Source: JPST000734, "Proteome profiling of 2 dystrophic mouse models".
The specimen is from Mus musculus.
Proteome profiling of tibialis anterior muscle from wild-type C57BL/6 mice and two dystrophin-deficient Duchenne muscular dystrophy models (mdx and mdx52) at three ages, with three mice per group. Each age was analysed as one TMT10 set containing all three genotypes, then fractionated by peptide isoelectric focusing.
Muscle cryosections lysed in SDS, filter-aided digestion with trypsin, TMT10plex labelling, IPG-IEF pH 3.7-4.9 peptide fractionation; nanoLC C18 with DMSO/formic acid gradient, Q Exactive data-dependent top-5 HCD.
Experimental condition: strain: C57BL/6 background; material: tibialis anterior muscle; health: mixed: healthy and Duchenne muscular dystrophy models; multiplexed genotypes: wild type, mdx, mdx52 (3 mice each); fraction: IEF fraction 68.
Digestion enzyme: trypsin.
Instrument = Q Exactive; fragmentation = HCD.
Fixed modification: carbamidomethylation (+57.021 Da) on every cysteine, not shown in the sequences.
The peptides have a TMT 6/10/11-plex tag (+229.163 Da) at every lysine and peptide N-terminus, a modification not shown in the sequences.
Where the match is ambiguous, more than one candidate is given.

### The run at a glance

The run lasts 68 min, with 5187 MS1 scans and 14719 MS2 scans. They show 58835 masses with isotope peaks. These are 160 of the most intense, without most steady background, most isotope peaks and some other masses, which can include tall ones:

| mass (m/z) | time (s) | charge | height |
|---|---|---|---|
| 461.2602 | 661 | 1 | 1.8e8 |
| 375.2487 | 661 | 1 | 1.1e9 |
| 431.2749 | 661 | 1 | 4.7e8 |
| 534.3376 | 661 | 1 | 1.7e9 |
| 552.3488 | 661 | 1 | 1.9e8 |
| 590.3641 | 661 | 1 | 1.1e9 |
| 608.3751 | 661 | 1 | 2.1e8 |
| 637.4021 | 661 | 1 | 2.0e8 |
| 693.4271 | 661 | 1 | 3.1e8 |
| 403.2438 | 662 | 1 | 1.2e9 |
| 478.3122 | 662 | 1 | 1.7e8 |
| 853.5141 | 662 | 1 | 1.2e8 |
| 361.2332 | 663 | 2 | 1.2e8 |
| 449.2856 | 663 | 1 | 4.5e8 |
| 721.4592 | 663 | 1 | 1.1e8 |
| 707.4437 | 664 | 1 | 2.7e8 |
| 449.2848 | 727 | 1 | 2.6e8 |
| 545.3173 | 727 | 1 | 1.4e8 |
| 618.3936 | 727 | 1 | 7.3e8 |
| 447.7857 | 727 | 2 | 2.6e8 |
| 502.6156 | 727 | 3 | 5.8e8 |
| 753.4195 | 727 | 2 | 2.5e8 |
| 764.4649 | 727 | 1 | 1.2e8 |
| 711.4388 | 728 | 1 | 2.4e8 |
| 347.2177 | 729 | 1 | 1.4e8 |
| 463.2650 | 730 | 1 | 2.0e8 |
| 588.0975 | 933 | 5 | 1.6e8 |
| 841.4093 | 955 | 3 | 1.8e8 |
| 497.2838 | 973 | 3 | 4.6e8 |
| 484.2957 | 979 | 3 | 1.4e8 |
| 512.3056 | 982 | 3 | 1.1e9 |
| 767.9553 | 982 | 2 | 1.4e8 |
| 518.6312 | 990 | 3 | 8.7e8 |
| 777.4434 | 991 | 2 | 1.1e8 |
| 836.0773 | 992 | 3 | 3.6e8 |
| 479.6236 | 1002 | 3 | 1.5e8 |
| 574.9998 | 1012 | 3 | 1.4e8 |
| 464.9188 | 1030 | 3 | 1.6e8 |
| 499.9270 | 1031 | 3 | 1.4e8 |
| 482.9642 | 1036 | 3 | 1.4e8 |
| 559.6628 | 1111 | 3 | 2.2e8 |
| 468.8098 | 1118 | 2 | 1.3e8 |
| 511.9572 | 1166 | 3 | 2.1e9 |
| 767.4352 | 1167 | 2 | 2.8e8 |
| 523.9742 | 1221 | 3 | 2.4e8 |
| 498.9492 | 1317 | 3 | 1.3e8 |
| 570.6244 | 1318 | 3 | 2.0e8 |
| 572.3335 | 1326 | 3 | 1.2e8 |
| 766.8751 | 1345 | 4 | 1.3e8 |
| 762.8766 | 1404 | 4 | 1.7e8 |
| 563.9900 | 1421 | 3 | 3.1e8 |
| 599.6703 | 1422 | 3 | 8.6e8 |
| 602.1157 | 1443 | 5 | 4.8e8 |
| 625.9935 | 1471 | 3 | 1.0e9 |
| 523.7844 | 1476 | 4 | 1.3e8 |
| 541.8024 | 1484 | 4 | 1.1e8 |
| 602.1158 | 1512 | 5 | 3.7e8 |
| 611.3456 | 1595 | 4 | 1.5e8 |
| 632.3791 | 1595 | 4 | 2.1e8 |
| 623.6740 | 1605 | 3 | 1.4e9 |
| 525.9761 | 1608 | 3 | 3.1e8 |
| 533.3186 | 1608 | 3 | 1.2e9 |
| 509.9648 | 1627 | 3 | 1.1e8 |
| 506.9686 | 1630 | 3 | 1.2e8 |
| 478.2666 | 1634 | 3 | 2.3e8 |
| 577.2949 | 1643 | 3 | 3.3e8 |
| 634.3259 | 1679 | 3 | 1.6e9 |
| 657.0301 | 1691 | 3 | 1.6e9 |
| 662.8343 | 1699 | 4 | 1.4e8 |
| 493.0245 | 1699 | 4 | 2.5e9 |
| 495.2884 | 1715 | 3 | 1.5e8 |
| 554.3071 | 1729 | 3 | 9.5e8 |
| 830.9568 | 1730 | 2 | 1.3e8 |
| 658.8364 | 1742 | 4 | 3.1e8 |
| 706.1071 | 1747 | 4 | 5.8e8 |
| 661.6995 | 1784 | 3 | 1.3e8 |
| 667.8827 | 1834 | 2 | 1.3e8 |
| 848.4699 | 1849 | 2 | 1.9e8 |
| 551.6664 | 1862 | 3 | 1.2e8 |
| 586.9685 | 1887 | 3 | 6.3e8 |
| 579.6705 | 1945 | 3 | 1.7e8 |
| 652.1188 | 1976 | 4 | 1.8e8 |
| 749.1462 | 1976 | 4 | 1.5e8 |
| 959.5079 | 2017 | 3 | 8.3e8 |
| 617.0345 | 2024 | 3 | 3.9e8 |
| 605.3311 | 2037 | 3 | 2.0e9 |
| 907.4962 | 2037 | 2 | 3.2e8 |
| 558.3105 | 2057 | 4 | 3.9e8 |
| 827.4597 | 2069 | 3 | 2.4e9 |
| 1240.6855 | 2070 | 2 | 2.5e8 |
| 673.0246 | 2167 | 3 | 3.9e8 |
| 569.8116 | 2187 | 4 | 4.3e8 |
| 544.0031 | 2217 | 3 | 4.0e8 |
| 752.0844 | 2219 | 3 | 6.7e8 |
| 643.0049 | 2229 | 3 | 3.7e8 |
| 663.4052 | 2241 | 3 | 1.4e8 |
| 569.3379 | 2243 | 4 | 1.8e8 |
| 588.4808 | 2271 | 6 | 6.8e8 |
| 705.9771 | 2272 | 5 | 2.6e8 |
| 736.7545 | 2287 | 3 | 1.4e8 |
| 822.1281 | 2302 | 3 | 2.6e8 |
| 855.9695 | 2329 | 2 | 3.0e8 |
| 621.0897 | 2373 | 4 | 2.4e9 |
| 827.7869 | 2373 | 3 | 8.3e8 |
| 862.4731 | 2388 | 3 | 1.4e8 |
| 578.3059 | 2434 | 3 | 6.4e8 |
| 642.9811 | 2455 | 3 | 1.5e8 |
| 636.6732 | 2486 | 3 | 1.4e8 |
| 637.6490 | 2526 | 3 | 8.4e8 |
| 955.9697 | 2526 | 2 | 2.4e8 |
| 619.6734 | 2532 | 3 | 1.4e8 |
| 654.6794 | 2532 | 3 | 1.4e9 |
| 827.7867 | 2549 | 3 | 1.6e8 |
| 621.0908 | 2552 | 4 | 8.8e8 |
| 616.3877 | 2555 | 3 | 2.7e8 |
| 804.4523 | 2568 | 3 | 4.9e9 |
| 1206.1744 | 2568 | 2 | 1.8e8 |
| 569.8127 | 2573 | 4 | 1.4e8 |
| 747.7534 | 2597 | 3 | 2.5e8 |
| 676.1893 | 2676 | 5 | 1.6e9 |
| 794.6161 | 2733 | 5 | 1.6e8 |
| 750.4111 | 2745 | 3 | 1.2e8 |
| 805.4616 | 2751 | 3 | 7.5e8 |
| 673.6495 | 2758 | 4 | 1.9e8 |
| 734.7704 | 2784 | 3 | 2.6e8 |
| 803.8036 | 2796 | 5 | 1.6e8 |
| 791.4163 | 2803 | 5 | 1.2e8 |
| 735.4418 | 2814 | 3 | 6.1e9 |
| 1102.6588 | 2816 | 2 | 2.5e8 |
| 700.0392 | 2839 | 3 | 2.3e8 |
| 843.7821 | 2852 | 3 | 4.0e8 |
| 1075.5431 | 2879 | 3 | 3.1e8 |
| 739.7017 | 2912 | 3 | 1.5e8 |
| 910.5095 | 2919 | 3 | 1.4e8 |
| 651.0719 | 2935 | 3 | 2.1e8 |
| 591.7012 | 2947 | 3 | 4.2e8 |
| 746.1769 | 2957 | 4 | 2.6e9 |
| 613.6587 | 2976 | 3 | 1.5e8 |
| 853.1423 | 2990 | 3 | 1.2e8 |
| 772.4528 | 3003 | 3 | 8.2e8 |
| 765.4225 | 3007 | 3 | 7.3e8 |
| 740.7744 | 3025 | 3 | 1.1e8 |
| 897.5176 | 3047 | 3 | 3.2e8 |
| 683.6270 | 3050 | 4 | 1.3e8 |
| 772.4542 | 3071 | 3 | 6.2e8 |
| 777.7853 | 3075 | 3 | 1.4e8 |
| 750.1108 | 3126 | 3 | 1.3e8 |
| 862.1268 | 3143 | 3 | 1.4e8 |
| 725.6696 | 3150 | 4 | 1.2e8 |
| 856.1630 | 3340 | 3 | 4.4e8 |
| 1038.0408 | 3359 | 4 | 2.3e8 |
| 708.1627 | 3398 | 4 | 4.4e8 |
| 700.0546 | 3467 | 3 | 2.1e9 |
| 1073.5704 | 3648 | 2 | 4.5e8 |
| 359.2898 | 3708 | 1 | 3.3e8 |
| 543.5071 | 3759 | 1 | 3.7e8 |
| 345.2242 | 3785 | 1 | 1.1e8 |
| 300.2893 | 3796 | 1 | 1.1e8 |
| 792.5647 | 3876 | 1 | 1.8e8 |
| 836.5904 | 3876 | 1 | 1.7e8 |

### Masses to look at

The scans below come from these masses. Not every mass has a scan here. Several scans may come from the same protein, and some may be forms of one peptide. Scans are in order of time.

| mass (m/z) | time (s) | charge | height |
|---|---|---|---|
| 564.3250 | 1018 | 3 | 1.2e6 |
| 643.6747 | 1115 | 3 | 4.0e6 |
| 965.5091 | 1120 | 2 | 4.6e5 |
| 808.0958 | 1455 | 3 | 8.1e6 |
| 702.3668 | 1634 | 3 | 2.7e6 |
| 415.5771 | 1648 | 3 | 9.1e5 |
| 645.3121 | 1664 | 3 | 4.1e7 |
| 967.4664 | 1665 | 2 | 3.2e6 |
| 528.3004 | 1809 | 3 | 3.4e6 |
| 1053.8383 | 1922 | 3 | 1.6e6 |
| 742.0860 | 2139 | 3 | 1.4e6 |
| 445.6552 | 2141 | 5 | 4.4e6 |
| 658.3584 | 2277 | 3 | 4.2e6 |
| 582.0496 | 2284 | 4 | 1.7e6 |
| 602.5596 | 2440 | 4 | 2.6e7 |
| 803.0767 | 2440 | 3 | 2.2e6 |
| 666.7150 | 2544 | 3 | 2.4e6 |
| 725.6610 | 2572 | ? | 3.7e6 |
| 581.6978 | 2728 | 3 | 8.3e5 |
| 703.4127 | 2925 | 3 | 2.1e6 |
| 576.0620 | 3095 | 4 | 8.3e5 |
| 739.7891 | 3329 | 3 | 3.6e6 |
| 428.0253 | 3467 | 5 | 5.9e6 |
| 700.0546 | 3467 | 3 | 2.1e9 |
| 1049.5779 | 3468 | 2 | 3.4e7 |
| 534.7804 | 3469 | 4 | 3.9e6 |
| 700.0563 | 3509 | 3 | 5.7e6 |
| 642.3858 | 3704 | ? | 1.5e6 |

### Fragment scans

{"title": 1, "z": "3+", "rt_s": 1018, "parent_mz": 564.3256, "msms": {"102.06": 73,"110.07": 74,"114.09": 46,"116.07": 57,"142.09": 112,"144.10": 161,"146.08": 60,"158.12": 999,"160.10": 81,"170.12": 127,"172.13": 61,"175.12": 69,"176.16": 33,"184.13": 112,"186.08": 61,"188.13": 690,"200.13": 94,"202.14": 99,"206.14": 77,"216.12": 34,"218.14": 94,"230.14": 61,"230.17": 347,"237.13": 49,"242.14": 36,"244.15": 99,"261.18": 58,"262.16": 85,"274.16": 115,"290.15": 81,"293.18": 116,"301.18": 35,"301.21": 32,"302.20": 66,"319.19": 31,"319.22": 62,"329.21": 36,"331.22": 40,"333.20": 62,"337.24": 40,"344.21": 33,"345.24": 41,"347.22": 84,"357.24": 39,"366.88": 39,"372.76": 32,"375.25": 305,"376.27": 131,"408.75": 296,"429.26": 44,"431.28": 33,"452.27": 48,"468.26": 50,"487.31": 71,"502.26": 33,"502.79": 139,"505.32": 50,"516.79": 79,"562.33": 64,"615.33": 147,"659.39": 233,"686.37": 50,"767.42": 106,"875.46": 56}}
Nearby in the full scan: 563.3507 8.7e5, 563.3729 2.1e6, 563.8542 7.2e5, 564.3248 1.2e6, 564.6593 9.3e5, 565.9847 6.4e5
Labelled peaks:
m/z 230.17: intact tag
m/z 408.75: b3++
m/z 659.39: y4
m/z 376.27: y1
m/z 244.15: y2-H2O++
m/z 516.79: b5++
m/z 102.06: E immonium
m/z 487.31: y2-H2O
m/z 562.33: y3
m/z 875.46: y6
m/z 505.32: y2
m/z 452.27: b4++
m/z 344.21: b1
Best hit: NKDSEPGEK
Confidence: 99%
Alternatives: none

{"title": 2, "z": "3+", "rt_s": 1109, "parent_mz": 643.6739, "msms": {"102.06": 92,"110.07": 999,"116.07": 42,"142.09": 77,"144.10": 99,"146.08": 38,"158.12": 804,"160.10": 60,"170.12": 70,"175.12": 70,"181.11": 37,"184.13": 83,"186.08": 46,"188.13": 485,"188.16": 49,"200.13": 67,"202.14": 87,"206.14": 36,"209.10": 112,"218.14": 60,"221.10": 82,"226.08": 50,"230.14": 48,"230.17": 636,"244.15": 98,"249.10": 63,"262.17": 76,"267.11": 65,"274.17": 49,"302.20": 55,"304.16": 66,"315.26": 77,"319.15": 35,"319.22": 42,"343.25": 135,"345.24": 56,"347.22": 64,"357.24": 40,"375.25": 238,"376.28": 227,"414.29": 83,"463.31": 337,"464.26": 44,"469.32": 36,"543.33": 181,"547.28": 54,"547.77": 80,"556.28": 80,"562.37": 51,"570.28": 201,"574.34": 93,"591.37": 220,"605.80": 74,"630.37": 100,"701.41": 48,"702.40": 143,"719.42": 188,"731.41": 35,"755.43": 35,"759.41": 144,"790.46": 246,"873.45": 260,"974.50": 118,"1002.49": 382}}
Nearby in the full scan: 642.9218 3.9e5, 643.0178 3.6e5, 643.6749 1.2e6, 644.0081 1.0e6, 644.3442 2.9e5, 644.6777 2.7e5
Labelled peaks:
m/z 110.07: H immonium
m/z 230.17: intact tag
m/z 1002.49: b7
m/z 463.31: y2
m/z 873.45: b6
m/z 790.46: y5
m/z 376.28: y1
m/z 591.37: y3
m/z 570.28: b8++
m/z 719.42: y4
m/z 543.33: b3
m/z 759.41: b5
m/z 702.40: y4-NH3
m/z 343.25: b1
m/z 974.50: a7
m/z 209.10: int. HA
m/z 630.37: b4
m/z 574.34: y3-NH3
m/z 102.06: E immonium
m/z 414.29: b2
m/z 315.26: a1
m/z 605.80: b9++
m/z 267.11: int. EH
m/z 249.10: int. EH-H2O
m/z 701.41: y4-H2O
m/z 464.26: y6++
m/z 181.11: int. HA-CO
m/z 731.41: a5
Best hit: LAESENEHAQQSK
Confidence: 99%
Alternatives: none

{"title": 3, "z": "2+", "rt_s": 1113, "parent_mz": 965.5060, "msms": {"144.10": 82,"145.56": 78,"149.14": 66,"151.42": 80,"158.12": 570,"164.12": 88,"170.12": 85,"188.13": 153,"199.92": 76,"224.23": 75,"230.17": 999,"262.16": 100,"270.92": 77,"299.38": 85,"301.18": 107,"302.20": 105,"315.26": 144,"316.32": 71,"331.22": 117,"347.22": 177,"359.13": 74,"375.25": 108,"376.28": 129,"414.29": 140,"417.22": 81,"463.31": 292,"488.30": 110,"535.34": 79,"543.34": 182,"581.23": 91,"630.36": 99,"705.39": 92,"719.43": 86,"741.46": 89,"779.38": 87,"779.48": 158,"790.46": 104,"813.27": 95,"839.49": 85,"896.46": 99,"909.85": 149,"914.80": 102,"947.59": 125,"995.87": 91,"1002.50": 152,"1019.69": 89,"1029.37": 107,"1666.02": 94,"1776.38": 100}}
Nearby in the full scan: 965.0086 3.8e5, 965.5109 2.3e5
Labelled peaks:
m/z 230.17: intact tag
m/z 463.31: y2
m/z 543.34: b3
m/z 1002.50: b7
m/z 315.26: a1
m/z 414.29: b2
m/z 376.28: y1
m/z 790.46: y5
m/z 630.36: b4
m/z 719.43: y4
Best hit: LAESENEHAQQSK with an M+1 precursor
Confidence: 99%
Alternatives: none

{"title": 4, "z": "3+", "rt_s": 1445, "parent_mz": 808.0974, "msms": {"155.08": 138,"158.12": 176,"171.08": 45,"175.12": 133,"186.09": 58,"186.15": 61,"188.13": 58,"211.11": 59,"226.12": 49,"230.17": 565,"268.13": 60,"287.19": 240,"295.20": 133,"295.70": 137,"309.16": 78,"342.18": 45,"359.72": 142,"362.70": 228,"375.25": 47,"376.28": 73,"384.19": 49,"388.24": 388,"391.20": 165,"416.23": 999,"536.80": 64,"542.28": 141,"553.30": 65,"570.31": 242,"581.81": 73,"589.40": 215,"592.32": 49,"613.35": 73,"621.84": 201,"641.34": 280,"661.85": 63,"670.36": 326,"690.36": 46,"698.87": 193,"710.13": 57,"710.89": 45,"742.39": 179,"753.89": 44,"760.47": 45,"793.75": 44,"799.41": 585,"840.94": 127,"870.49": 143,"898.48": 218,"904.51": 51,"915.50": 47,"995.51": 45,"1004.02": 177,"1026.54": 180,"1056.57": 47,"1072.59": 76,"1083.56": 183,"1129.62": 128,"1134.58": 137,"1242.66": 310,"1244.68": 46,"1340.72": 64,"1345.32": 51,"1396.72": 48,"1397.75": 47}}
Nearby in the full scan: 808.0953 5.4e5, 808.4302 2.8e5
Labelled peaks:
m/z 416.23: b2
m/z 799.41: b7
m/z 230.17: intact tag
m/z 388.24: a2
m/z 670.36: y11++
m/z 1242.66: y10
m/z 641.34: b5
m/z 570.31: b4
m/z 287.19: b1
m/z 898.48: b8
m/z 589.40: y3
m/z 621.84: y10++
m/z 698.87: y12++
m/z 1083.56: b10
m/z 1026.54: b9
m/z 742.39: b6
m/z 1004.02: y19++
m/z 870.49: a8
m/z 359.72: y4++
m/z 155.08: int. PG
m/z 295.20: y3++
m/z 175.12: y1
m/z 1129.62: y9
m/z 840.94: y15++
m/z 1072.59: y8
m/z 613.35: a5
m/z 536.80: y8++
m/z 661.85: y11-NH3++
m/z 268.13: int. GPP[Oxidation]
m/z 211.11: int. PP[Oxidation]
m/z 186.09: int. QG
m/z 904.51: y6
m/z 384.19: int. PGATG
m/z 226.12: int. PGA
m/z 690.36: y12-NH3++
m/z 995.51: y19-NH3++
m/z 171.08: int. P[Oxidation]G
m/z 342.18: int. GVQG
m/z 753.89: y13-H2O++
Best hit: GEPGATGVQGPP[Oxidation]GPAGEEGKR
Confidence: 90%
Alternatives: none

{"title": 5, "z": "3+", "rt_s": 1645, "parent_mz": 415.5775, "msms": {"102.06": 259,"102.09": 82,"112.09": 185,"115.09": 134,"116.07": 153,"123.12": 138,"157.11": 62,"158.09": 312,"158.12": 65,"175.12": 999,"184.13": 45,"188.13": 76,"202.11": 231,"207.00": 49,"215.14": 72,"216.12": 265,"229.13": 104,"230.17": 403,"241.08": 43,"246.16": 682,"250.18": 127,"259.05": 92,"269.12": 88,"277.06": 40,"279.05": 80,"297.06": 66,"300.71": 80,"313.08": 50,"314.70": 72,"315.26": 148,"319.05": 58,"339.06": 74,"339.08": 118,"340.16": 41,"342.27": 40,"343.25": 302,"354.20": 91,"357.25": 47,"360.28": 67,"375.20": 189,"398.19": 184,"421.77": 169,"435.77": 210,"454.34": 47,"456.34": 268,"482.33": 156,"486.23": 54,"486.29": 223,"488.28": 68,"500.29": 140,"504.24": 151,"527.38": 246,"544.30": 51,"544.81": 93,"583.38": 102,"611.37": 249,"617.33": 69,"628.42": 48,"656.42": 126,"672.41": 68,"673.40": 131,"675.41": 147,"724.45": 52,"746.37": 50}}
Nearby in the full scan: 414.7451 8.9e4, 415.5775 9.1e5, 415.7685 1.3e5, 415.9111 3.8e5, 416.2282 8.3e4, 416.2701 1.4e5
Labelled peaks:
m/z 175.12: y1
m/z 246.16: y2
m/z 230.17: intact tag
m/z 158.09: y1-NH3
m/z 343.25: b1
m/z 102.06: E immonium
m/z 611.37: b3-NH3
m/z 435.77: b5++
m/z 375.20: y3
m/z 112.09: R-NH3 immonium
m/z 482.33: b2-NH3
m/z 504.24: y4
m/z 315.26: a1
m/z 500.29: b6++
m/z 250.18: b2++
m/z 229.13: y2-NH3
m/z 314.70: b3++
m/z 617.33: y5
m/z 157.11: y1-H2O
m/z 486.23: y4-H2O
m/z 724.45: b4-NH3
m/z 746.37: y6
Best hit: LRELEEAR
Confidence: 99%
Alternatives: none

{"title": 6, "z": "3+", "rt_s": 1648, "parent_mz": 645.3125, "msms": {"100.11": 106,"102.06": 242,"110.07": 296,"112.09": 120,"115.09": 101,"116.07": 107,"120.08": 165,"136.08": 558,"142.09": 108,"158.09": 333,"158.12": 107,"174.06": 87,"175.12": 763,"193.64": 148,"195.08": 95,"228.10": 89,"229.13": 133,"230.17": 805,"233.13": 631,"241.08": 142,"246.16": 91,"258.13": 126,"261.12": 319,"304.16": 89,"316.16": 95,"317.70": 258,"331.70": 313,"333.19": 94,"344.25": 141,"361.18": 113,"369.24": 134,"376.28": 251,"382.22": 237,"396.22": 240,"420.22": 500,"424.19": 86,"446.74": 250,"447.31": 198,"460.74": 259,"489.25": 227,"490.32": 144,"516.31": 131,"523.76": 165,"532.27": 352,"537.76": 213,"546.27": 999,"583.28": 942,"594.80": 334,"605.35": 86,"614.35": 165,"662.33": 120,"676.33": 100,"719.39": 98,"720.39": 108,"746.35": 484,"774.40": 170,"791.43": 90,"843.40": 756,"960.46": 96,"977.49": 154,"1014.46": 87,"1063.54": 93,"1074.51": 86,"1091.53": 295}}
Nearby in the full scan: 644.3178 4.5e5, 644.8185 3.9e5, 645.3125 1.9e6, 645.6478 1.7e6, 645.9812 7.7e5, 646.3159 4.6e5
Labelled peaks:
m/z 546.27: b7++
m/z 583.28: y5
m/z 230.17: intact tag
m/z 175.12: y1
m/z 843.40: y7
m/z 233.13: int. PY-CO
m/z 136.08: Y immonium
m/z 420.22: y4
m/z 746.35: y6
m/z 594.80: b8++
m/z 158.09: y1-NH3
m/z 261.12: int. PY
m/z 331.70: b3++
m/z 1091.53: b7
m/z 460.74: b5++
m/z 102.06: E immonium
m/z 396.22: b4++
m/z 489.25: b6++
m/z 537.76: b7-NH3++
m/z 774.40: b4-NH3
m/z 120.08: F immonium
m/z 977.49: b6
m/z 193.64: b1++
m/z 229.13: y2-NH3
m/z 516.31: b2-NH3
m/z 112.09: R-NH3 immonium
m/z 676.33: b9++
m/z 960.46: b6-NH3
m/z 316.16: y3-NH3
m/z 333.19: y3
m/z 1063.54: a7
m/z 246.16: y2
m/z 791.43: b4
m/z 1014.46: y9
m/z 1074.51: b7-NH3
m/z 424.19: int. PYY
Best hit: RFEEEGNPYYSSAR
Confidence: 99%
Alternatives: none

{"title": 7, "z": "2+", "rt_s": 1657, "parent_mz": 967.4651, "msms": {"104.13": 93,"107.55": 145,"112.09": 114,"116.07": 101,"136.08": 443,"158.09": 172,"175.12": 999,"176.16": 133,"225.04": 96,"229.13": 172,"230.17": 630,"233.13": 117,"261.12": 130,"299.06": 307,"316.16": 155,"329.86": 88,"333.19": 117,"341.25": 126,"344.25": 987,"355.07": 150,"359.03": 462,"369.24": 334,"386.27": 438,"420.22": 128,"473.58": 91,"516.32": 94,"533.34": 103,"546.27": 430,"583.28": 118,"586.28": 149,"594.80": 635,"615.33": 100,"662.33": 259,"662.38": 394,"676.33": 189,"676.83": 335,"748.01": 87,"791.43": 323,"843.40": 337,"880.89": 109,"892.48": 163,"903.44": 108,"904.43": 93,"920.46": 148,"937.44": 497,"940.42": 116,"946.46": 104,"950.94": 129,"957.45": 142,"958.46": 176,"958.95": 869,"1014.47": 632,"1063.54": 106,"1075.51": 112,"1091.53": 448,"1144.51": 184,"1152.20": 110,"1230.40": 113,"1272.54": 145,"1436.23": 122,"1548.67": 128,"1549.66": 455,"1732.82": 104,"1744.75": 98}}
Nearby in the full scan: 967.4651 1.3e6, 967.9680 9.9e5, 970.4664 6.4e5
The same neutral mass as scan 6, in a different charge state and at about the same time. Recurring here: scan 6's b8++, b9++, y1, y3, y4, y5, y7 and y9.
Labelled peaks:
m/z 175.12: y1
m/z 958.95: parent-NH3++
m/z 594.80: b8++
m/z 1014.47: y9
m/z 230.17: intact tag
m/z 1091.53: b7
m/z 136.08: Y immonium
m/z 386.27: b1
m/z 546.27: b7++
m/z 662.38: b3
m/z 843.40: y7
m/z 791.43: b4
m/z 676.33: b9++
m/z 958.46: parent-H2O++
m/z 158.09: y1-NH3
m/z 229.13: y2-NH3
m/z 892.48: a5
m/z 316.16: y3-NH3
m/z 586.28: b8-NH3++
m/z 920.46: b5
m/z 1272.54: y11
m/z 957.45: y8
m/z 261.12: int. PY
m/z 420.22: y4
m/z 1548.67: y13
m/z 583.28: y5
m/z 233.13: int. PY-CO
m/z 333.19: y3
m/z 940.42: y8-NH3
m/z 112.09: R-NH3 immonium
m/z 903.44: b5-NH3
m/z 1063.54: a7
m/z 533.34: b2
m/z 516.32: b2-NH3
Best hit: RFEEEGNPYYSSAR
Confidence: 99%
Alternatives: none

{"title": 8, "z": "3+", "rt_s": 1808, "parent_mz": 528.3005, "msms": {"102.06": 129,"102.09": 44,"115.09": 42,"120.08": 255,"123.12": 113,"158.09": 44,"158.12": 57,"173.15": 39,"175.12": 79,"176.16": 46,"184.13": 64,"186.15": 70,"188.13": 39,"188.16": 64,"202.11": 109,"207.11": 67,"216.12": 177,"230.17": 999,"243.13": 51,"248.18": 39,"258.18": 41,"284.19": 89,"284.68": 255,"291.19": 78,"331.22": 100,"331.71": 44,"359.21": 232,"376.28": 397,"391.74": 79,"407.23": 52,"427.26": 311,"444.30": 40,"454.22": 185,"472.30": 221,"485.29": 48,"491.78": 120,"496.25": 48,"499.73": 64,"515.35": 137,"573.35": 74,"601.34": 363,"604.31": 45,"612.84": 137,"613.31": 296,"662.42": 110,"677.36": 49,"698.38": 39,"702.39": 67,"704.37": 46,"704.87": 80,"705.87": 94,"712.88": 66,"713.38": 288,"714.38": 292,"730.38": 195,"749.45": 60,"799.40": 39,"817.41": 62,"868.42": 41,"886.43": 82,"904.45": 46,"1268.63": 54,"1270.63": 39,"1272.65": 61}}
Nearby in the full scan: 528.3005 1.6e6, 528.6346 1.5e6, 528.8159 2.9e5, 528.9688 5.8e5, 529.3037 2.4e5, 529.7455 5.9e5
Labelled peaks:
m/z 230.17: intact tag
m/z 376.28: y1
m/z 601.34: b3
m/z 427.26: y5++
m/z 120.08: F immonium
m/z 359.21: b1
m/z 472.30: b2
m/z 730.38: b4
m/z 515.35: y2-NH3
m/z 612.84: y8++
m/z 102.06: E immonium
m/z 491.78: y6++
m/z 662.42: y3-NH3
m/z 331.22: a1
m/z 886.43: b6-H2O
m/z 573.35: a3
m/z 702.39: a4
m/z 817.41: b5
m/z 749.45: y4-NH3
m/z 904.45: b6
m/z 604.31: b8++
m/z 331.71: y3-NH3++
m/z 258.18: y2-NH3++
m/z 444.30: a2
m/z 799.40: b5-H2O
Best hit: ELEESSFRK
Confidence: 99%
Alternatives: none

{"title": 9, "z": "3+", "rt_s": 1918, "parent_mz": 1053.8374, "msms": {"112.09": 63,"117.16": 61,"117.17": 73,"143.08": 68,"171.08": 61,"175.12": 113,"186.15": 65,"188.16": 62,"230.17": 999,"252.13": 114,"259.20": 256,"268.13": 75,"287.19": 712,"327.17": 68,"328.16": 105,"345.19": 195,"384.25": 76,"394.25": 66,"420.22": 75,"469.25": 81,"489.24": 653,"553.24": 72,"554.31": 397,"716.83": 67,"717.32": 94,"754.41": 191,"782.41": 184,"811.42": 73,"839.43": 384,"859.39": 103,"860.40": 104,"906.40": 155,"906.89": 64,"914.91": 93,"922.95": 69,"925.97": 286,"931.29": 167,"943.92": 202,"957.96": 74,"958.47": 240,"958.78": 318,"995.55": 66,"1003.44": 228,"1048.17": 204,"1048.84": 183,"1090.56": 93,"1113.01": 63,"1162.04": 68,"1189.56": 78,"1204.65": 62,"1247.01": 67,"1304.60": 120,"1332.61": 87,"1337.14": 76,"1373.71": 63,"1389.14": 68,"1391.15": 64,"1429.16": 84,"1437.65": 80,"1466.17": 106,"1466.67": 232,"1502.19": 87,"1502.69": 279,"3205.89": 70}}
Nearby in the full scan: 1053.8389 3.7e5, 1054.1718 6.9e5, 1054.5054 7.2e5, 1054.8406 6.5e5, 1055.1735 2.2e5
Labelled peaks:
m/z 230.17: intact tag
m/z 287.19: b1
m/z 489.24: y5
m/z 554.31: b4
m/z 839.43: b7
m/z 259.20: a1
m/z 1003.44: y11
m/z 1048.17: parent-NH3+++
m/z 345.19: y3
m/z 754.41: a6
m/z 782.41: b6
m/z 906.40: y19-NH3++
m/z 252.13: int. GPP
m/z 175.12: y1
m/z 328.16: y3-NH3
m/z 860.40: y9 13C
m/z 859.39: y9
m/z 1090.56: b10
m/z 914.91: y19++
m/z 1189.56: y26++
m/z 384.25: b2
m/z 268.13: int. PP[Oxidation]G
m/z 553.24: int. PP[Oxidation]GPMG
m/z 143.08: int. P[Oxidation]G-CO
m/z 327.17: y3-H2O
m/z 716.83: y15++
m/z 112.09: R-NH3 immonium
m/z 171.08: int. P[Oxidation]G
Best hit: GPP[Oxidation]GPMGPPGLAGPP[Oxidation]GESGREGSP[Oxidation]GAEGSP[Oxidation]GR
Confidence: 35%
Alternatives: none

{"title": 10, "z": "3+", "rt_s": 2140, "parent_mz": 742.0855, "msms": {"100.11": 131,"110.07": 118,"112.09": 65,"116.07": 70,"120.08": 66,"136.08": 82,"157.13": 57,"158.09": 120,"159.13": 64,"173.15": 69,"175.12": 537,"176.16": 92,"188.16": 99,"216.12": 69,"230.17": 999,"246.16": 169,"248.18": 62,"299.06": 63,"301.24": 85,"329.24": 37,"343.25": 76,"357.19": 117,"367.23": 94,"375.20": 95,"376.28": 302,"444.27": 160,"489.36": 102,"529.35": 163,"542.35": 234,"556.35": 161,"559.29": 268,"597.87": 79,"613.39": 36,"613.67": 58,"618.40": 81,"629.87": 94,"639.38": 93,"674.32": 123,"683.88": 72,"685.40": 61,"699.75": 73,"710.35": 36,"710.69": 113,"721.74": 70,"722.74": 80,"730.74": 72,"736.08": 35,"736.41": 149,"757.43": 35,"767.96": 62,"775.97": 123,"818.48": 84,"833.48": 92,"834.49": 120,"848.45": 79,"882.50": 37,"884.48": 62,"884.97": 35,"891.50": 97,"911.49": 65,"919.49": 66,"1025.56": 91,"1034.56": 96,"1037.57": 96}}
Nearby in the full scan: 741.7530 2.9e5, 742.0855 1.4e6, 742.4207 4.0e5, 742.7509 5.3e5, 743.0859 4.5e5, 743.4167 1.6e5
Labelled peaks:
m/z 230.17: intact tag
m/z 175.12: y1
m/z 559.29: b3
m/z 529.35: y5
m/z 444.27: b2
m/z 736.41: parent-NH3+++
m/z 775.97: y11++
m/z 674.32: b4
m/z 158.09: y1-NH3
m/z 110.07: H immonium
m/z 1037.57: y9
m/z 833.48: y12++
m/z 301.24: a1
m/z 848.45: b10++
m/z 919.49: b12++
m/z 112.09: R-NH3 immonium
m/z 329.24: b1
m/z 882.50: y8-H2O
m/z 736.08: parent-H2O+++
Best hit: VDDDRKHEIEAAIVR
Confidence: 99%
Alternatives: none

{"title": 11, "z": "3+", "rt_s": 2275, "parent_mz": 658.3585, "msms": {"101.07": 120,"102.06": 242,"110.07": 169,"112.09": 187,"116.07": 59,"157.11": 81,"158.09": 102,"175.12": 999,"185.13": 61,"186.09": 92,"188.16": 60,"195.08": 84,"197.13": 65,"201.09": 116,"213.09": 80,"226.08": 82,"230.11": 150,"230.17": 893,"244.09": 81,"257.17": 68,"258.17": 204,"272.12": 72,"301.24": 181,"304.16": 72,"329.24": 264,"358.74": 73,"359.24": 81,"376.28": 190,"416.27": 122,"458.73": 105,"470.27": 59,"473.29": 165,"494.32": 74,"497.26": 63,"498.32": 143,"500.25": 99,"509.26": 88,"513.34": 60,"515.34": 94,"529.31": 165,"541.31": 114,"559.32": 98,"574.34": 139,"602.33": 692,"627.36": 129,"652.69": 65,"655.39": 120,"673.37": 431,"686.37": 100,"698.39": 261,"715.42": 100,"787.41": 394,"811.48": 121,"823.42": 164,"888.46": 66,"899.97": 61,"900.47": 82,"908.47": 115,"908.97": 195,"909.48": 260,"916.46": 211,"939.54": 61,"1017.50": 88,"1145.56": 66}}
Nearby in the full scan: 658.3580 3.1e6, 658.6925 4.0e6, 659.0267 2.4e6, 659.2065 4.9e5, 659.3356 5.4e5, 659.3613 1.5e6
Labelled peaks:
m/z 175.12: y1
m/z 230.17: intact tag
m/z 602.33: b4
m/z 673.37: b5
m/z 787.41: b6
m/z 329.24: b1
m/z 698.39: y6-NH3
m/z 102.06: E immonium
m/z 916.46: b7
m/z 258.17: y4++
m/z 112.09: R-NH3 immonium
m/z 301.24: a1
m/z 529.31: y9++
m/z 473.29: b3
m/z 230.11: int. TQ
m/z 498.32: y4-NH3
m/z 574.34: a4
m/z 627.36: y5-NH3
m/z 416.27: b2
m/z 811.48: y7-NH3
m/z 101.07: Q immonium
m/z 201.09: int. EA
m/z 158.09: y1-NH3
m/z 715.42: y6
m/z 686.37: y12++
m/z 515.34: y4
m/z 186.09: int. AN
m/z 1017.50: b8
m/z 900.47: b15++ 13C
m/z 226.08: int. NE-H2O
m/z 244.09: int. NE
m/z 157.11: y1-H2O
m/z 272.12: int. AEA
m/z 888.46: a7
m/z 1145.56: b9
m/z 652.69: parent-NH3+++
m/z 185.13: int. IA
m/z 899.97: b15++
m/z 939.54: y8-NH3
m/z 470.27: y8-NH3++
Best hit: VSGEANETQIAEALRR
Confidence: 99%
Alternatives: none

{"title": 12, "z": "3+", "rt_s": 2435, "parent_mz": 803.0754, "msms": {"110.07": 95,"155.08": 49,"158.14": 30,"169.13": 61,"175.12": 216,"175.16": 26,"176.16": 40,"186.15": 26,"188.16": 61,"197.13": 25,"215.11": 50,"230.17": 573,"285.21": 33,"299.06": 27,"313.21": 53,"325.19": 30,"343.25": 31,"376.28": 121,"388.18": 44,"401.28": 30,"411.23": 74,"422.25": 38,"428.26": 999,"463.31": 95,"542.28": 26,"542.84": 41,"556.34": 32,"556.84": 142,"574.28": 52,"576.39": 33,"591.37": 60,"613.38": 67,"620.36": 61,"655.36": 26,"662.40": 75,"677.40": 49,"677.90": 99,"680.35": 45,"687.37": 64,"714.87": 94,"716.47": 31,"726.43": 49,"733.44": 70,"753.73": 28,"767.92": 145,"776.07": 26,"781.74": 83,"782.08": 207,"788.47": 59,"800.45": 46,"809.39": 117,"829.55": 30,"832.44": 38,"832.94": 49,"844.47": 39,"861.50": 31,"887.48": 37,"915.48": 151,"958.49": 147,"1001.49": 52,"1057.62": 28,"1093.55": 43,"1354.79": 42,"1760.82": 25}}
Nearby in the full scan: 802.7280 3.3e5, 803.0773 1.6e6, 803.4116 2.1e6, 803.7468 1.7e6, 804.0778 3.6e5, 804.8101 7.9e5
Labelled peaks:
m/z 428.26: y4
m/z 230.17: intact tag
m/z 175.12: y1
m/z 782.08: parent-CH4SO+++ 13C
m/z 915.48: b6-CH4SO
m/z 809.39: y7
m/z 110.07: H immonium
m/z 714.87: y10++
m/z 781.74: parent-CH4SO+++
m/z 411.23: y4-NH3
m/z 733.44: int. IDKF
m/z 687.37: b4-CH4SO
m/z 620.36: int. DKF
m/z 574.28: b3-CH4SO
m/z 800.45: b5-CH4SO
m/z 680.35: y6
Best hit: M[Oxidation]CTLIDKFDEHDGPVR
Confidence: 90%
Alternatives: none

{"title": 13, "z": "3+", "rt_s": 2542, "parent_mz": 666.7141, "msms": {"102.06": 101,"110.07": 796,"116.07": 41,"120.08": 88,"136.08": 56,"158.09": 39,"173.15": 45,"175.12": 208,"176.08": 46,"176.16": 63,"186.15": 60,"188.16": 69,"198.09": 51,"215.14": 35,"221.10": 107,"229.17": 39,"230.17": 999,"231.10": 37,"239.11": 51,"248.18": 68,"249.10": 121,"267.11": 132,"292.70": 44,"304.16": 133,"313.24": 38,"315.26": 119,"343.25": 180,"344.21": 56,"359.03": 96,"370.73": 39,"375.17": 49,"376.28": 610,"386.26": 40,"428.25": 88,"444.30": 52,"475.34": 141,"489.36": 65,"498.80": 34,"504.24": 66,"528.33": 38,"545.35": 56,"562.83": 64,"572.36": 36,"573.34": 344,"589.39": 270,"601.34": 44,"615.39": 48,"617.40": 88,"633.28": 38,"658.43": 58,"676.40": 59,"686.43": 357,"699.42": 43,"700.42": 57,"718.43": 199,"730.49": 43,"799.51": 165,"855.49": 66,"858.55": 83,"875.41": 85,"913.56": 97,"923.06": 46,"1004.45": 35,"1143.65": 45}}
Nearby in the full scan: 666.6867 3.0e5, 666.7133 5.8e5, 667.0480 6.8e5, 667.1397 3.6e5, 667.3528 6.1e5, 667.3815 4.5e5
Labelled peaks:
m/z 230.17: intact tag
m/z 110.07: H immonium
m/z 376.28: y1
m/z 686.43: b4
m/z 573.34: b3
m/z 589.39: y3
m/z 718.43: y4
m/z 343.25: b1
m/z 799.51: b5
m/z 475.34: y2
m/z 267.11: int. Q[Deamidated]H
m/z 315.26: a1
m/z 102.06: E immonium
m/z 913.56: b6
m/z 428.25: y5++
m/z 855.49: y5
m/z 658.43: a4
m/z 700.42: y4-H2O
m/z 545.35: a3
m/z 444.30: b2
m/z 239.11: int. Q[Deamidated]H-CO
m/z 1143.65: b8
m/z 231.10: int. TE
m/z 572.36: y3-NH3
Best hit: LTEIINTQ[Deamidated]HENVK
Confidence: 90%
Alternatives: none

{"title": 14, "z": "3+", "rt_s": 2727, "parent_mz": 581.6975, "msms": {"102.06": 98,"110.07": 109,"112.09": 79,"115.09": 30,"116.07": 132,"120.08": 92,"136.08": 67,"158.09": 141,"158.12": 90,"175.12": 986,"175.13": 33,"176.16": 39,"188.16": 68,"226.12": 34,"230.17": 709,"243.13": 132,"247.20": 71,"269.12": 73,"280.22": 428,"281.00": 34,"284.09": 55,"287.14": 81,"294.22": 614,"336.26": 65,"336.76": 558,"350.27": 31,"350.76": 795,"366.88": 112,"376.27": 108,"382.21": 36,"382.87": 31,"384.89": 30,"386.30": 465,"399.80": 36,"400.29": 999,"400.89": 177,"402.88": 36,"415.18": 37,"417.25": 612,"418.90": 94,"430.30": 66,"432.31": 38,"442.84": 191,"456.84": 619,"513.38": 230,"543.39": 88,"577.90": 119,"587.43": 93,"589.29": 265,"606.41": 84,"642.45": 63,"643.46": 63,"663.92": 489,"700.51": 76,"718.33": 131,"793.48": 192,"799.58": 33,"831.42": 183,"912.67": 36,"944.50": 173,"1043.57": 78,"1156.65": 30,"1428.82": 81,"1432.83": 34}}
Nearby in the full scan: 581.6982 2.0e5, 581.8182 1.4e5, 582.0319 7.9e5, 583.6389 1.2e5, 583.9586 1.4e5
Labelled peaks:
m/z 400.29: b3++
m/z 175.12: y1
m/z 350.76: b2++
m/z 230.17: intact tag
m/z 456.84: b4++
m/z 294.22: b1++
m/z 417.25: y3
m/z 663.92: b8++
m/z 589.29: y5
m/z 513.38: b5++
m/z 831.42: y7
m/z 944.50: y8
m/z 158.09: y1-NH3
m/z 243.13: int. IE
m/z 718.33: y6
m/z 577.90: b6++
m/z 102.06: E immonium
m/z 587.43: b1
m/z 606.41: b7++
m/z 287.14: y2-NH3
m/z 112.09: R-NH3 immonium
m/z 1043.57: y9
m/z 700.51: b2
m/z 415.18: int. IEGD
m/z 912.67: b4
m/z 799.58: b3
m/z 1156.65: y10
Best hit: KLVIIEGDLER
Confidence: 99%
Alternatives: none

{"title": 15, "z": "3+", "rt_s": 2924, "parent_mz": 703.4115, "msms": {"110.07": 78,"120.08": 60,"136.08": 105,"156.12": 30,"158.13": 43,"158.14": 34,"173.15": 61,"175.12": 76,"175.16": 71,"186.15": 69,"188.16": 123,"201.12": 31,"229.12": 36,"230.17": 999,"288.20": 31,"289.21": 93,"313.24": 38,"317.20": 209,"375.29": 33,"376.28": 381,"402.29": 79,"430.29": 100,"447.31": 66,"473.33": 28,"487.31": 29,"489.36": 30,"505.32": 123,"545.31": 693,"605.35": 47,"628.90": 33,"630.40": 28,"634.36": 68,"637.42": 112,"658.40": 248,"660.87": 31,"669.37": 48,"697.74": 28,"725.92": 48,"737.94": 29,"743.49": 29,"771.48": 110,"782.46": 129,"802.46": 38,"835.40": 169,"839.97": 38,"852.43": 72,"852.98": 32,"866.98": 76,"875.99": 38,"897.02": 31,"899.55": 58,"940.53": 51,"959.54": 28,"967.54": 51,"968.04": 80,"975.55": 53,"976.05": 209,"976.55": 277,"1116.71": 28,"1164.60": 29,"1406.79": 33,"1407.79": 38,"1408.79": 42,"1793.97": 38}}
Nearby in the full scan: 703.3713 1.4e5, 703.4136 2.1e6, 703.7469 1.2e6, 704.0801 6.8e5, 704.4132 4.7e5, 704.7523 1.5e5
Labelled peaks:
m/z 230.17: intact tag
m/z 545.31: b3
m/z 376.28: y1
m/z 658.40: b4
m/z 317.20: b1
m/z 835.40: y4-NH3
m/z 782.46: y8++
m/z 505.32: y2
m/z 771.48: b5
m/z 430.29: b2
m/z 289.21: a1
m/z 402.29: a2
m/z 866.98: b10++
m/z 852.43: y4
m/z 634.36: y3
m/z 899.55: b6
m/z 669.37: y6++
m/z 725.92: y7++
m/z 605.35: y5++
m/z 802.46: b9++
m/z 839.97: y9++
m/z 229.12: int. ID
m/z 628.90: b7++
m/z 201.12: int. ID-CO
m/z 660.87: y6-NH3++
m/z 737.94: b8++
m/z 743.49: a5
m/z 487.31: y2-H2O
m/z 630.40: a4
m/z 697.74: parent-NH3+++
Best hit: SIDLIQKW[Dioxidation]EEK
Confidence: 90%
Alternatives: none

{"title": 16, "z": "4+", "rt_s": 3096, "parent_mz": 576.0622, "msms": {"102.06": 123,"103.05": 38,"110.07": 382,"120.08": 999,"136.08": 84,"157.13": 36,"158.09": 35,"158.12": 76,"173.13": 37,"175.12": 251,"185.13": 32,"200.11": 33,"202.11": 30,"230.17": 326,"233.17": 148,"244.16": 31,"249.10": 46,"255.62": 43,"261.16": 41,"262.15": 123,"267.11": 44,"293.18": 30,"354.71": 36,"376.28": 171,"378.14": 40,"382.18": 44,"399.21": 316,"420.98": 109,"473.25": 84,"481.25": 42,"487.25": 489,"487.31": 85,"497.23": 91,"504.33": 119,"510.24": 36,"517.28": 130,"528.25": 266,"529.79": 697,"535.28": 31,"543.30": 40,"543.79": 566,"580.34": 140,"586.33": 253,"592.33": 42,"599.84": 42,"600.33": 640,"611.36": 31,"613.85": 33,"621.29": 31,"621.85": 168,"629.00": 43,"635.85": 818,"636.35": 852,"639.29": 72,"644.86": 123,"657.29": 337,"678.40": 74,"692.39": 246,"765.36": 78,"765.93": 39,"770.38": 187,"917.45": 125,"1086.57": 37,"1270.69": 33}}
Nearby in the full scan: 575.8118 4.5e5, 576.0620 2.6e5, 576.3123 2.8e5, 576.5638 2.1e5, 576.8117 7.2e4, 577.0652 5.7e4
Labelled peaks:
m/z 120.08: F immonium
m/z 636.35: b10++ 13C
m/z 635.85: b10++
m/z 600.33: b9++
m/z 543.79: b8++
m/z 487.25: b7++
m/z 110.07: H immonium
m/z 657.29: y5
m/z 230.17: intact tag
m/z 399.21: y3
m/z 528.25: y4
m/z 175.12: y1
m/z 692.39: b11++
m/z 770.38: y6
m/z 233.17: int. IF-CO
m/z 517.28: b3
m/z 917.45: y7
m/z 102.06: E immonium
m/z 262.15: y2
m/z 639.29: y5-H2O
m/z 249.10: int. EH-H2O
m/z 382.18: y3-NH3
m/z 267.11: int. EH
m/z 255.62: y4-H2O++
m/z 261.16: int. IF
m/z 765.93: b12++
m/z 1086.57: b8
m/z 510.24: y4-H2O
m/z 157.13: int. IA-CO
m/z 158.09: y1-NH3
m/z 1270.69: b10
m/z 200.11: y3++
m/z 185.13: int. IA
m/z 535.28: b8-NH3++
Best hit: ATDREGNLIAIFLEEHSR with an M+1 precursor
Confidence: 99%
Alternatives: none

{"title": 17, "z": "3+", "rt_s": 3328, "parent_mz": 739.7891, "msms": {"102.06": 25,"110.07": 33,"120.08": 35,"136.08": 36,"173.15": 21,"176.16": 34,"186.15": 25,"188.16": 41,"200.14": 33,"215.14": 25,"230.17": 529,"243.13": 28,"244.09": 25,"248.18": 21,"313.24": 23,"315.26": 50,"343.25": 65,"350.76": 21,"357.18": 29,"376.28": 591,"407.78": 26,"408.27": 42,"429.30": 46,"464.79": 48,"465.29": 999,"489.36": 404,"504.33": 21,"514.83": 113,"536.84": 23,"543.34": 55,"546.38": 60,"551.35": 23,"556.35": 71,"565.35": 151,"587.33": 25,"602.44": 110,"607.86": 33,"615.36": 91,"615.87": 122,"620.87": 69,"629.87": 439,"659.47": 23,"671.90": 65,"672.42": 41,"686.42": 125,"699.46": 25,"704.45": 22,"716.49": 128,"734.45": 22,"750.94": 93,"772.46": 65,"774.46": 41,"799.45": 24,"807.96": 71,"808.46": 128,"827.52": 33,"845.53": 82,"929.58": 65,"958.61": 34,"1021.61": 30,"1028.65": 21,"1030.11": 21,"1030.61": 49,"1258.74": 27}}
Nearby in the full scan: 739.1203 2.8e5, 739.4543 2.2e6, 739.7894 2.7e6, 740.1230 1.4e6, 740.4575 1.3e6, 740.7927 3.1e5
Labelled peaks:
m/z 465.29: b4++
m/z 376.28: y1
m/z 230.17: intact tag
m/z 629.87: b7++
m/z 489.36: y2
m/z 565.35: b6++
m/z 716.49: y4
m/z 808.46: b10++ 13C
m/z 686.42: b8++
m/z 514.83: b5++
m/z 602.44: y3
m/z 750.94: b9++
m/z 845.53: y5
m/z 807.96: b10++
m/z 556.35: b6-H2O++
m/z 620.87: b7-H2O++
m/z 929.58: b4
m/z 343.25: b1
m/z 315.26: a1
m/z 958.61: y6
m/z 827.52: y5-H2O
m/z 357.18: int. LEN
m/z 243.13: int. EL
m/z 1258.74: b7
m/z 407.78: b3++
m/z 587.33: int. KND
m/z 215.14: int. EL-CO
m/z 244.09: int. EN
m/z 699.46: y4-NH3
m/z 102.06: E immonium
m/z 799.45: b10-NH3++
m/z 1028.65: b5
m/z 350.76: b2++
Best hit: IKNDVTELENLIK with an M+1 precursor
Confidence: 99%
Alternatives: none

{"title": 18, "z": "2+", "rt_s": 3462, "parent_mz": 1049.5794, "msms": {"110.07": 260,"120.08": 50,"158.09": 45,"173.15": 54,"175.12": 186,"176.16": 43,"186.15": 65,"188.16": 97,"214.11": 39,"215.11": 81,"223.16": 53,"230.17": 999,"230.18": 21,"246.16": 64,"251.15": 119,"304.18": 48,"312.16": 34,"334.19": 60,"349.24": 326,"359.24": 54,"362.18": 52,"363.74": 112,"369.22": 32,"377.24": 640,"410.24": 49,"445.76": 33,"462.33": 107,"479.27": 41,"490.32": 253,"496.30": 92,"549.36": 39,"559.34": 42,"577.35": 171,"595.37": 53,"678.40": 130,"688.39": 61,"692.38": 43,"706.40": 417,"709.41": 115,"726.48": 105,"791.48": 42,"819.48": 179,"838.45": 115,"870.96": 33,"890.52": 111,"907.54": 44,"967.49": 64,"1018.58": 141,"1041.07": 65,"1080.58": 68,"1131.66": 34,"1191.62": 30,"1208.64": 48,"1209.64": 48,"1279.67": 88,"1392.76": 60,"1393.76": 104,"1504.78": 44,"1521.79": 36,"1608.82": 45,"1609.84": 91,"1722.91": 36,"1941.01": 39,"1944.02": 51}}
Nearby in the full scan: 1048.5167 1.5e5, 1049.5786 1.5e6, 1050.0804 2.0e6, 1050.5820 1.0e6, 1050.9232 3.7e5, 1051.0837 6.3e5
Labelled peaks:
m/z 230.17: intact tag
m/z 377.24: b1
m/z 706.40: b4
m/z 349.24: a1
m/z 110.07: H immonium
m/z 490.32: b2
m/z 175.12: y1
m/z 819.48: b5
m/z 577.35: b3
m/z 1018.58: b7
m/z 678.40: a4
m/z 251.15: int. HL
m/z 838.45: y7
m/z 709.41: y6
m/z 890.52: b6
m/z 462.33: a2
m/z 496.30: y4
m/z 1279.67: y11
m/z 1080.58: y9
m/z 967.49: y8
m/z 246.16: y2
m/z 688.39: b4-H2O
m/z 1392.76: y12
m/z 359.24: y3
m/z 223.16: int. HL-CO
m/z 595.37: y5
m/z 120.08: F immonium
m/z 1209.64: y10 13C
m/z 1208.64: y10
m/z 158.09: y1-NH3
m/z 1608.82: y14
m/z 1504.78: y13-NH3
m/z 692.38: y6-NH3
m/z 559.34: b3-H2O
m/z 791.48: a5
m/z 479.27: y4-NH3
m/z 549.36: a3
m/z 1521.79: y13
m/z 1131.66: b8
m/z 1191.62: y10-NH3
Best hit: FLSELAQLEENVHLAR
Confidence: 99%
Alternatives: none

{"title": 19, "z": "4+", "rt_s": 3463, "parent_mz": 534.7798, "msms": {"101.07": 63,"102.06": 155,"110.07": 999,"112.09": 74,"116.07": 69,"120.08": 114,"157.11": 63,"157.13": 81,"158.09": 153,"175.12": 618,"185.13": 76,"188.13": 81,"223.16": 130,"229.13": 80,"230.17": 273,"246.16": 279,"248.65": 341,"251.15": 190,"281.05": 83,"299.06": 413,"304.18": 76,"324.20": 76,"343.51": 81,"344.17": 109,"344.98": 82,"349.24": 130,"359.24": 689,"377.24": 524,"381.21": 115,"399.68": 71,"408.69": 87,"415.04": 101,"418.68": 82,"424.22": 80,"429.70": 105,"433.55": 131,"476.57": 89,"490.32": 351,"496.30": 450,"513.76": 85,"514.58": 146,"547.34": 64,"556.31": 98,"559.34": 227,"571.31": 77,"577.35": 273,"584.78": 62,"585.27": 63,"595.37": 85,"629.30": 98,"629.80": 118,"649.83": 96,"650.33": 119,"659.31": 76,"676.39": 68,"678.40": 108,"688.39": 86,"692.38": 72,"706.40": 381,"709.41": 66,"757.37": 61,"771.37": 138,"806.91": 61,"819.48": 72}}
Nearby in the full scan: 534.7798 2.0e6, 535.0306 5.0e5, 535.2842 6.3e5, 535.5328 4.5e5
Compared with scan 18, the neutral mass is about 37.95 Da heavier. The peaks in common include that scan's b4, b5, y1, y2, y3, y4, y5 and y6.
Labelled peaks:
m/z 110.07: H immonium
m/z 359.24: y3
m/z 175.12: y1
m/z 377.24: b1
m/z 496.30: y4
m/z 706.40: b4
m/z 490.32: b2
m/z 248.65: y4++
m/z 246.16: y2
m/z 230.17: intact tag
m/z 577.35: b3
m/z 559.34: b3-H2O
m/z 251.15: int. HL
m/z 102.06: E immonium
m/z 158.09: y1-NH3
m/z 771.37: y13-H2O++
m/z 223.16: int. HL-CO
m/z 349.24: a1
m/z 120.08: F immonium
m/z 678.40: a4
m/z 429.70: y7-H2O++
m/z 688.39: b4-H2O
m/z 595.37: y5
m/z 157.13: int. LA-CO
m/z 229.13: y2-NH3
m/z 185.13: int. LA
m/z 659.31: y11++
m/z 112.09: R-NH3 immonium
m/z 819.48: b5
m/z 692.38: y6-NH3
m/z 709.41: y6
m/z 157.11: y1-H2O
m/z 101.07: Q immonium
Best hit: FLSELAQLEENVHLAR and a calcium ion in place of two protons (+37.947 Da), position not fixed by the fragments
Confidence: 90%
Alternatives: none

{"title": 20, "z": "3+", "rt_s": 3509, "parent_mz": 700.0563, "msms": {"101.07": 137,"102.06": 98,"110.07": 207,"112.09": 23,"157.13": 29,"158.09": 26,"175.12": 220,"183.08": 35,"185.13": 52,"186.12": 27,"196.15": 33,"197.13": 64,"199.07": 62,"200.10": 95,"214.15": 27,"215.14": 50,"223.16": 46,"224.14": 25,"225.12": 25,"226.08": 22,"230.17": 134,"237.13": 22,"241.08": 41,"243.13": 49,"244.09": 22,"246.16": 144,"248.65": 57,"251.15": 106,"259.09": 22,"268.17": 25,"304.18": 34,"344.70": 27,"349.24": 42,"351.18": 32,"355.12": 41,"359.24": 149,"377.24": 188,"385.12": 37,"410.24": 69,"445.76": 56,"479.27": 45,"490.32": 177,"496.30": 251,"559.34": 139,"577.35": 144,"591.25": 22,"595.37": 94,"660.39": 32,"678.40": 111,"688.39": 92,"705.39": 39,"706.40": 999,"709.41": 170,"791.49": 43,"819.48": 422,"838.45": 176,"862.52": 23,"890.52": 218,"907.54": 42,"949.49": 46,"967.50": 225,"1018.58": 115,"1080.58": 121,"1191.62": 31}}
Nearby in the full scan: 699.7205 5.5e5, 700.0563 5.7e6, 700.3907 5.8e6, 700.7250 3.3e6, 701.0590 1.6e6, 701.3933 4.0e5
Same neutral mass as scan 18, at another charge. The peaks in common include that scan's y2, y3, y4, y5, y6, y7, y8 and y9.
Labelled peaks:
m/z 706.40: b4
m/z 819.48: b5
m/z 496.30: y4
m/z 967.50: y8
m/z 175.12: y1
m/z 890.52: b6
m/z 110.07: H immonium
m/z 377.24: b1
m/z 490.32: b2
m/z 838.45: y7
m/z 709.41: y6
m/z 359.24: y3
m/z 246.16: y2
m/z 577.35: b3
m/z 559.34: b3-H2O
m/z 101.07: Q immonium
m/z 230.17: intact tag
m/z 1080.58: y9
m/z 1018.58: b7
m/z 678.40: a4
m/z 251.15: int. HL
m/z 102.06: E immonium
m/z 200.10: int. AQ
m/z 595.37: y5
m/z 688.39: b4-H2O
m/z 248.65: y4++
m/z 185.13: int. LA
m/z 215.14: int. EL-CO
m/z 243.13: int. EL
m/z 949.49: y8-H2O
m/z 223.16: int. HL-CO
m/z 479.27: y4-NH3
m/z 791.49: a5
m/z 349.24: a1
m/z 241.08: int. EE-H2O
m/z 351.18: int. NVH
m/z 1191.62: y10-NH3
m/z 157.13: int. LA-CO
m/z 158.09: y1-NH3
m/z 225.12: int. EL-H2O
m/z 862.52: a6
m/z 112.09: R-NH3 immonium
m/z 244.09: int. EN
m/z 226.08: int. EN-H2O
m/z 259.09: int. EE
m/z 237.13: int. VH
Best hit: FLSELAQLEENVHLAR
Confidence: 99%
Alternatives: none

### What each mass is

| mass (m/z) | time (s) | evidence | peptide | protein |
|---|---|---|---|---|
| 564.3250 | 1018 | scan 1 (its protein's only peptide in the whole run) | NKDSEPGEK | Sfr1 (rests on one peptide) |
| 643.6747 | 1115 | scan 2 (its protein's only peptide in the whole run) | LAESENEHAQQSK | Trim12c (rests on one peptide) |
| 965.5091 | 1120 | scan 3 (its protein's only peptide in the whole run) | LAESENEHAQQSK with an M+1 precursor | Trim12c (rests on one peptide) |
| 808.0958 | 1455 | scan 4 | GEPGATGVQGPP[Oxidation]GPAGEEGKR | Col1a1 |
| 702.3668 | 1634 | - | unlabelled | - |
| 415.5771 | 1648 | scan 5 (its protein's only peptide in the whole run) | LRELEEAR | Ccdc102a (rests on one peptide) |
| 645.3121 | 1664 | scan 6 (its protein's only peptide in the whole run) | RFEEEGNPYYSSAR | Mccc2 (rests on one peptide) |
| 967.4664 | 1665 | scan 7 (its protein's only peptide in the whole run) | RFEEEGNPYYSSAR | Mccc2 (rests on one peptide) |
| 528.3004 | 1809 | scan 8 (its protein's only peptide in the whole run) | ELEESSFRK | Insr (rests on one peptide) |
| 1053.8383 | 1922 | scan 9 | GPP[Oxidation]GPMGPPGLAGPP[Oxidation]GESGREGSP[Oxidation]GAEGSP[Oxidation]GR (only a guess) | Col1a1, if the peptide is right |
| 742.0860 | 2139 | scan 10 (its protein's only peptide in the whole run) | VDDDRKHEIEAAIVR | Cul3 (rests on one peptide) |
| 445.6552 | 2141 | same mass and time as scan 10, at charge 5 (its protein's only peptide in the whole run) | VDDDRKHEIEAAIVR | Cul3 (rests on one peptide) |
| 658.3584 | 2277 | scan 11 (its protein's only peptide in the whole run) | VSGEANETQIAEALRR | Zyg11b (rests on one peptide) |
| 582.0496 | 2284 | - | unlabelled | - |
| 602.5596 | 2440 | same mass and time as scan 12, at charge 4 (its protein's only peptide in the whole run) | M[Oxidation]CTLIDKFDEHDGPVR | Copa (rests on one peptide) |
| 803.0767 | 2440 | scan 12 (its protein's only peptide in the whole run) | M[Oxidation]CTLIDKFDEHDGPVR | Copa (rests on one peptide) |
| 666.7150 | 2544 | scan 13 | LTEIINTQ[Deamidated]HENVK | Gpd1 |
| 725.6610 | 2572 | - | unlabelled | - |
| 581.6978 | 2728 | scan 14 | KLVIIEGDLER | Tpm3 |
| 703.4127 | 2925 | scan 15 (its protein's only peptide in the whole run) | SIDLIQKW[Dioxidation]EEK | Pcyt1a (rests on one peptide) |
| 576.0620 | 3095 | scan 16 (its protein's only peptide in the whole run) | ATDREGNLIAIFLEEHSR with an M+1 precursor | Dnmbp (rests on one peptide) |
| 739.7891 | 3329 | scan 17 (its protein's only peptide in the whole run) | IKNDVTELENLIK with an M+1 precursor | Sfr1 (rests on one peptide) |
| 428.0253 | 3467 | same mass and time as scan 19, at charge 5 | FLSELAQLEENVHLAR with a calcium ion in place of two protons (+37.947 Da) (unlocalised) | Myom2 |
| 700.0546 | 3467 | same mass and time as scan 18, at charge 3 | FLSELAQLEENVHLAR | Myom2 |
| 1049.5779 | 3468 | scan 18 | FLSELAQLEENVHLAR | Myom2 |
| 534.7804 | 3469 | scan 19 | FLSELAQLEENVHLAR with a calcium ion in place of two protons (+37.947 Da) (unlocalised) | Myom2 |
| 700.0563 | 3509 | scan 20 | FLSELAQLEENVHLAR | Myom2 |
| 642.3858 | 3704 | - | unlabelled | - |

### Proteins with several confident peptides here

- Scans 1 and 17: 2 peptides of Swi5-dependent recombination DNA repair protein 1 homolog (Sfr1, Q8BP27). These scans cover residues 183-191 and 254-266 of its 319 residues.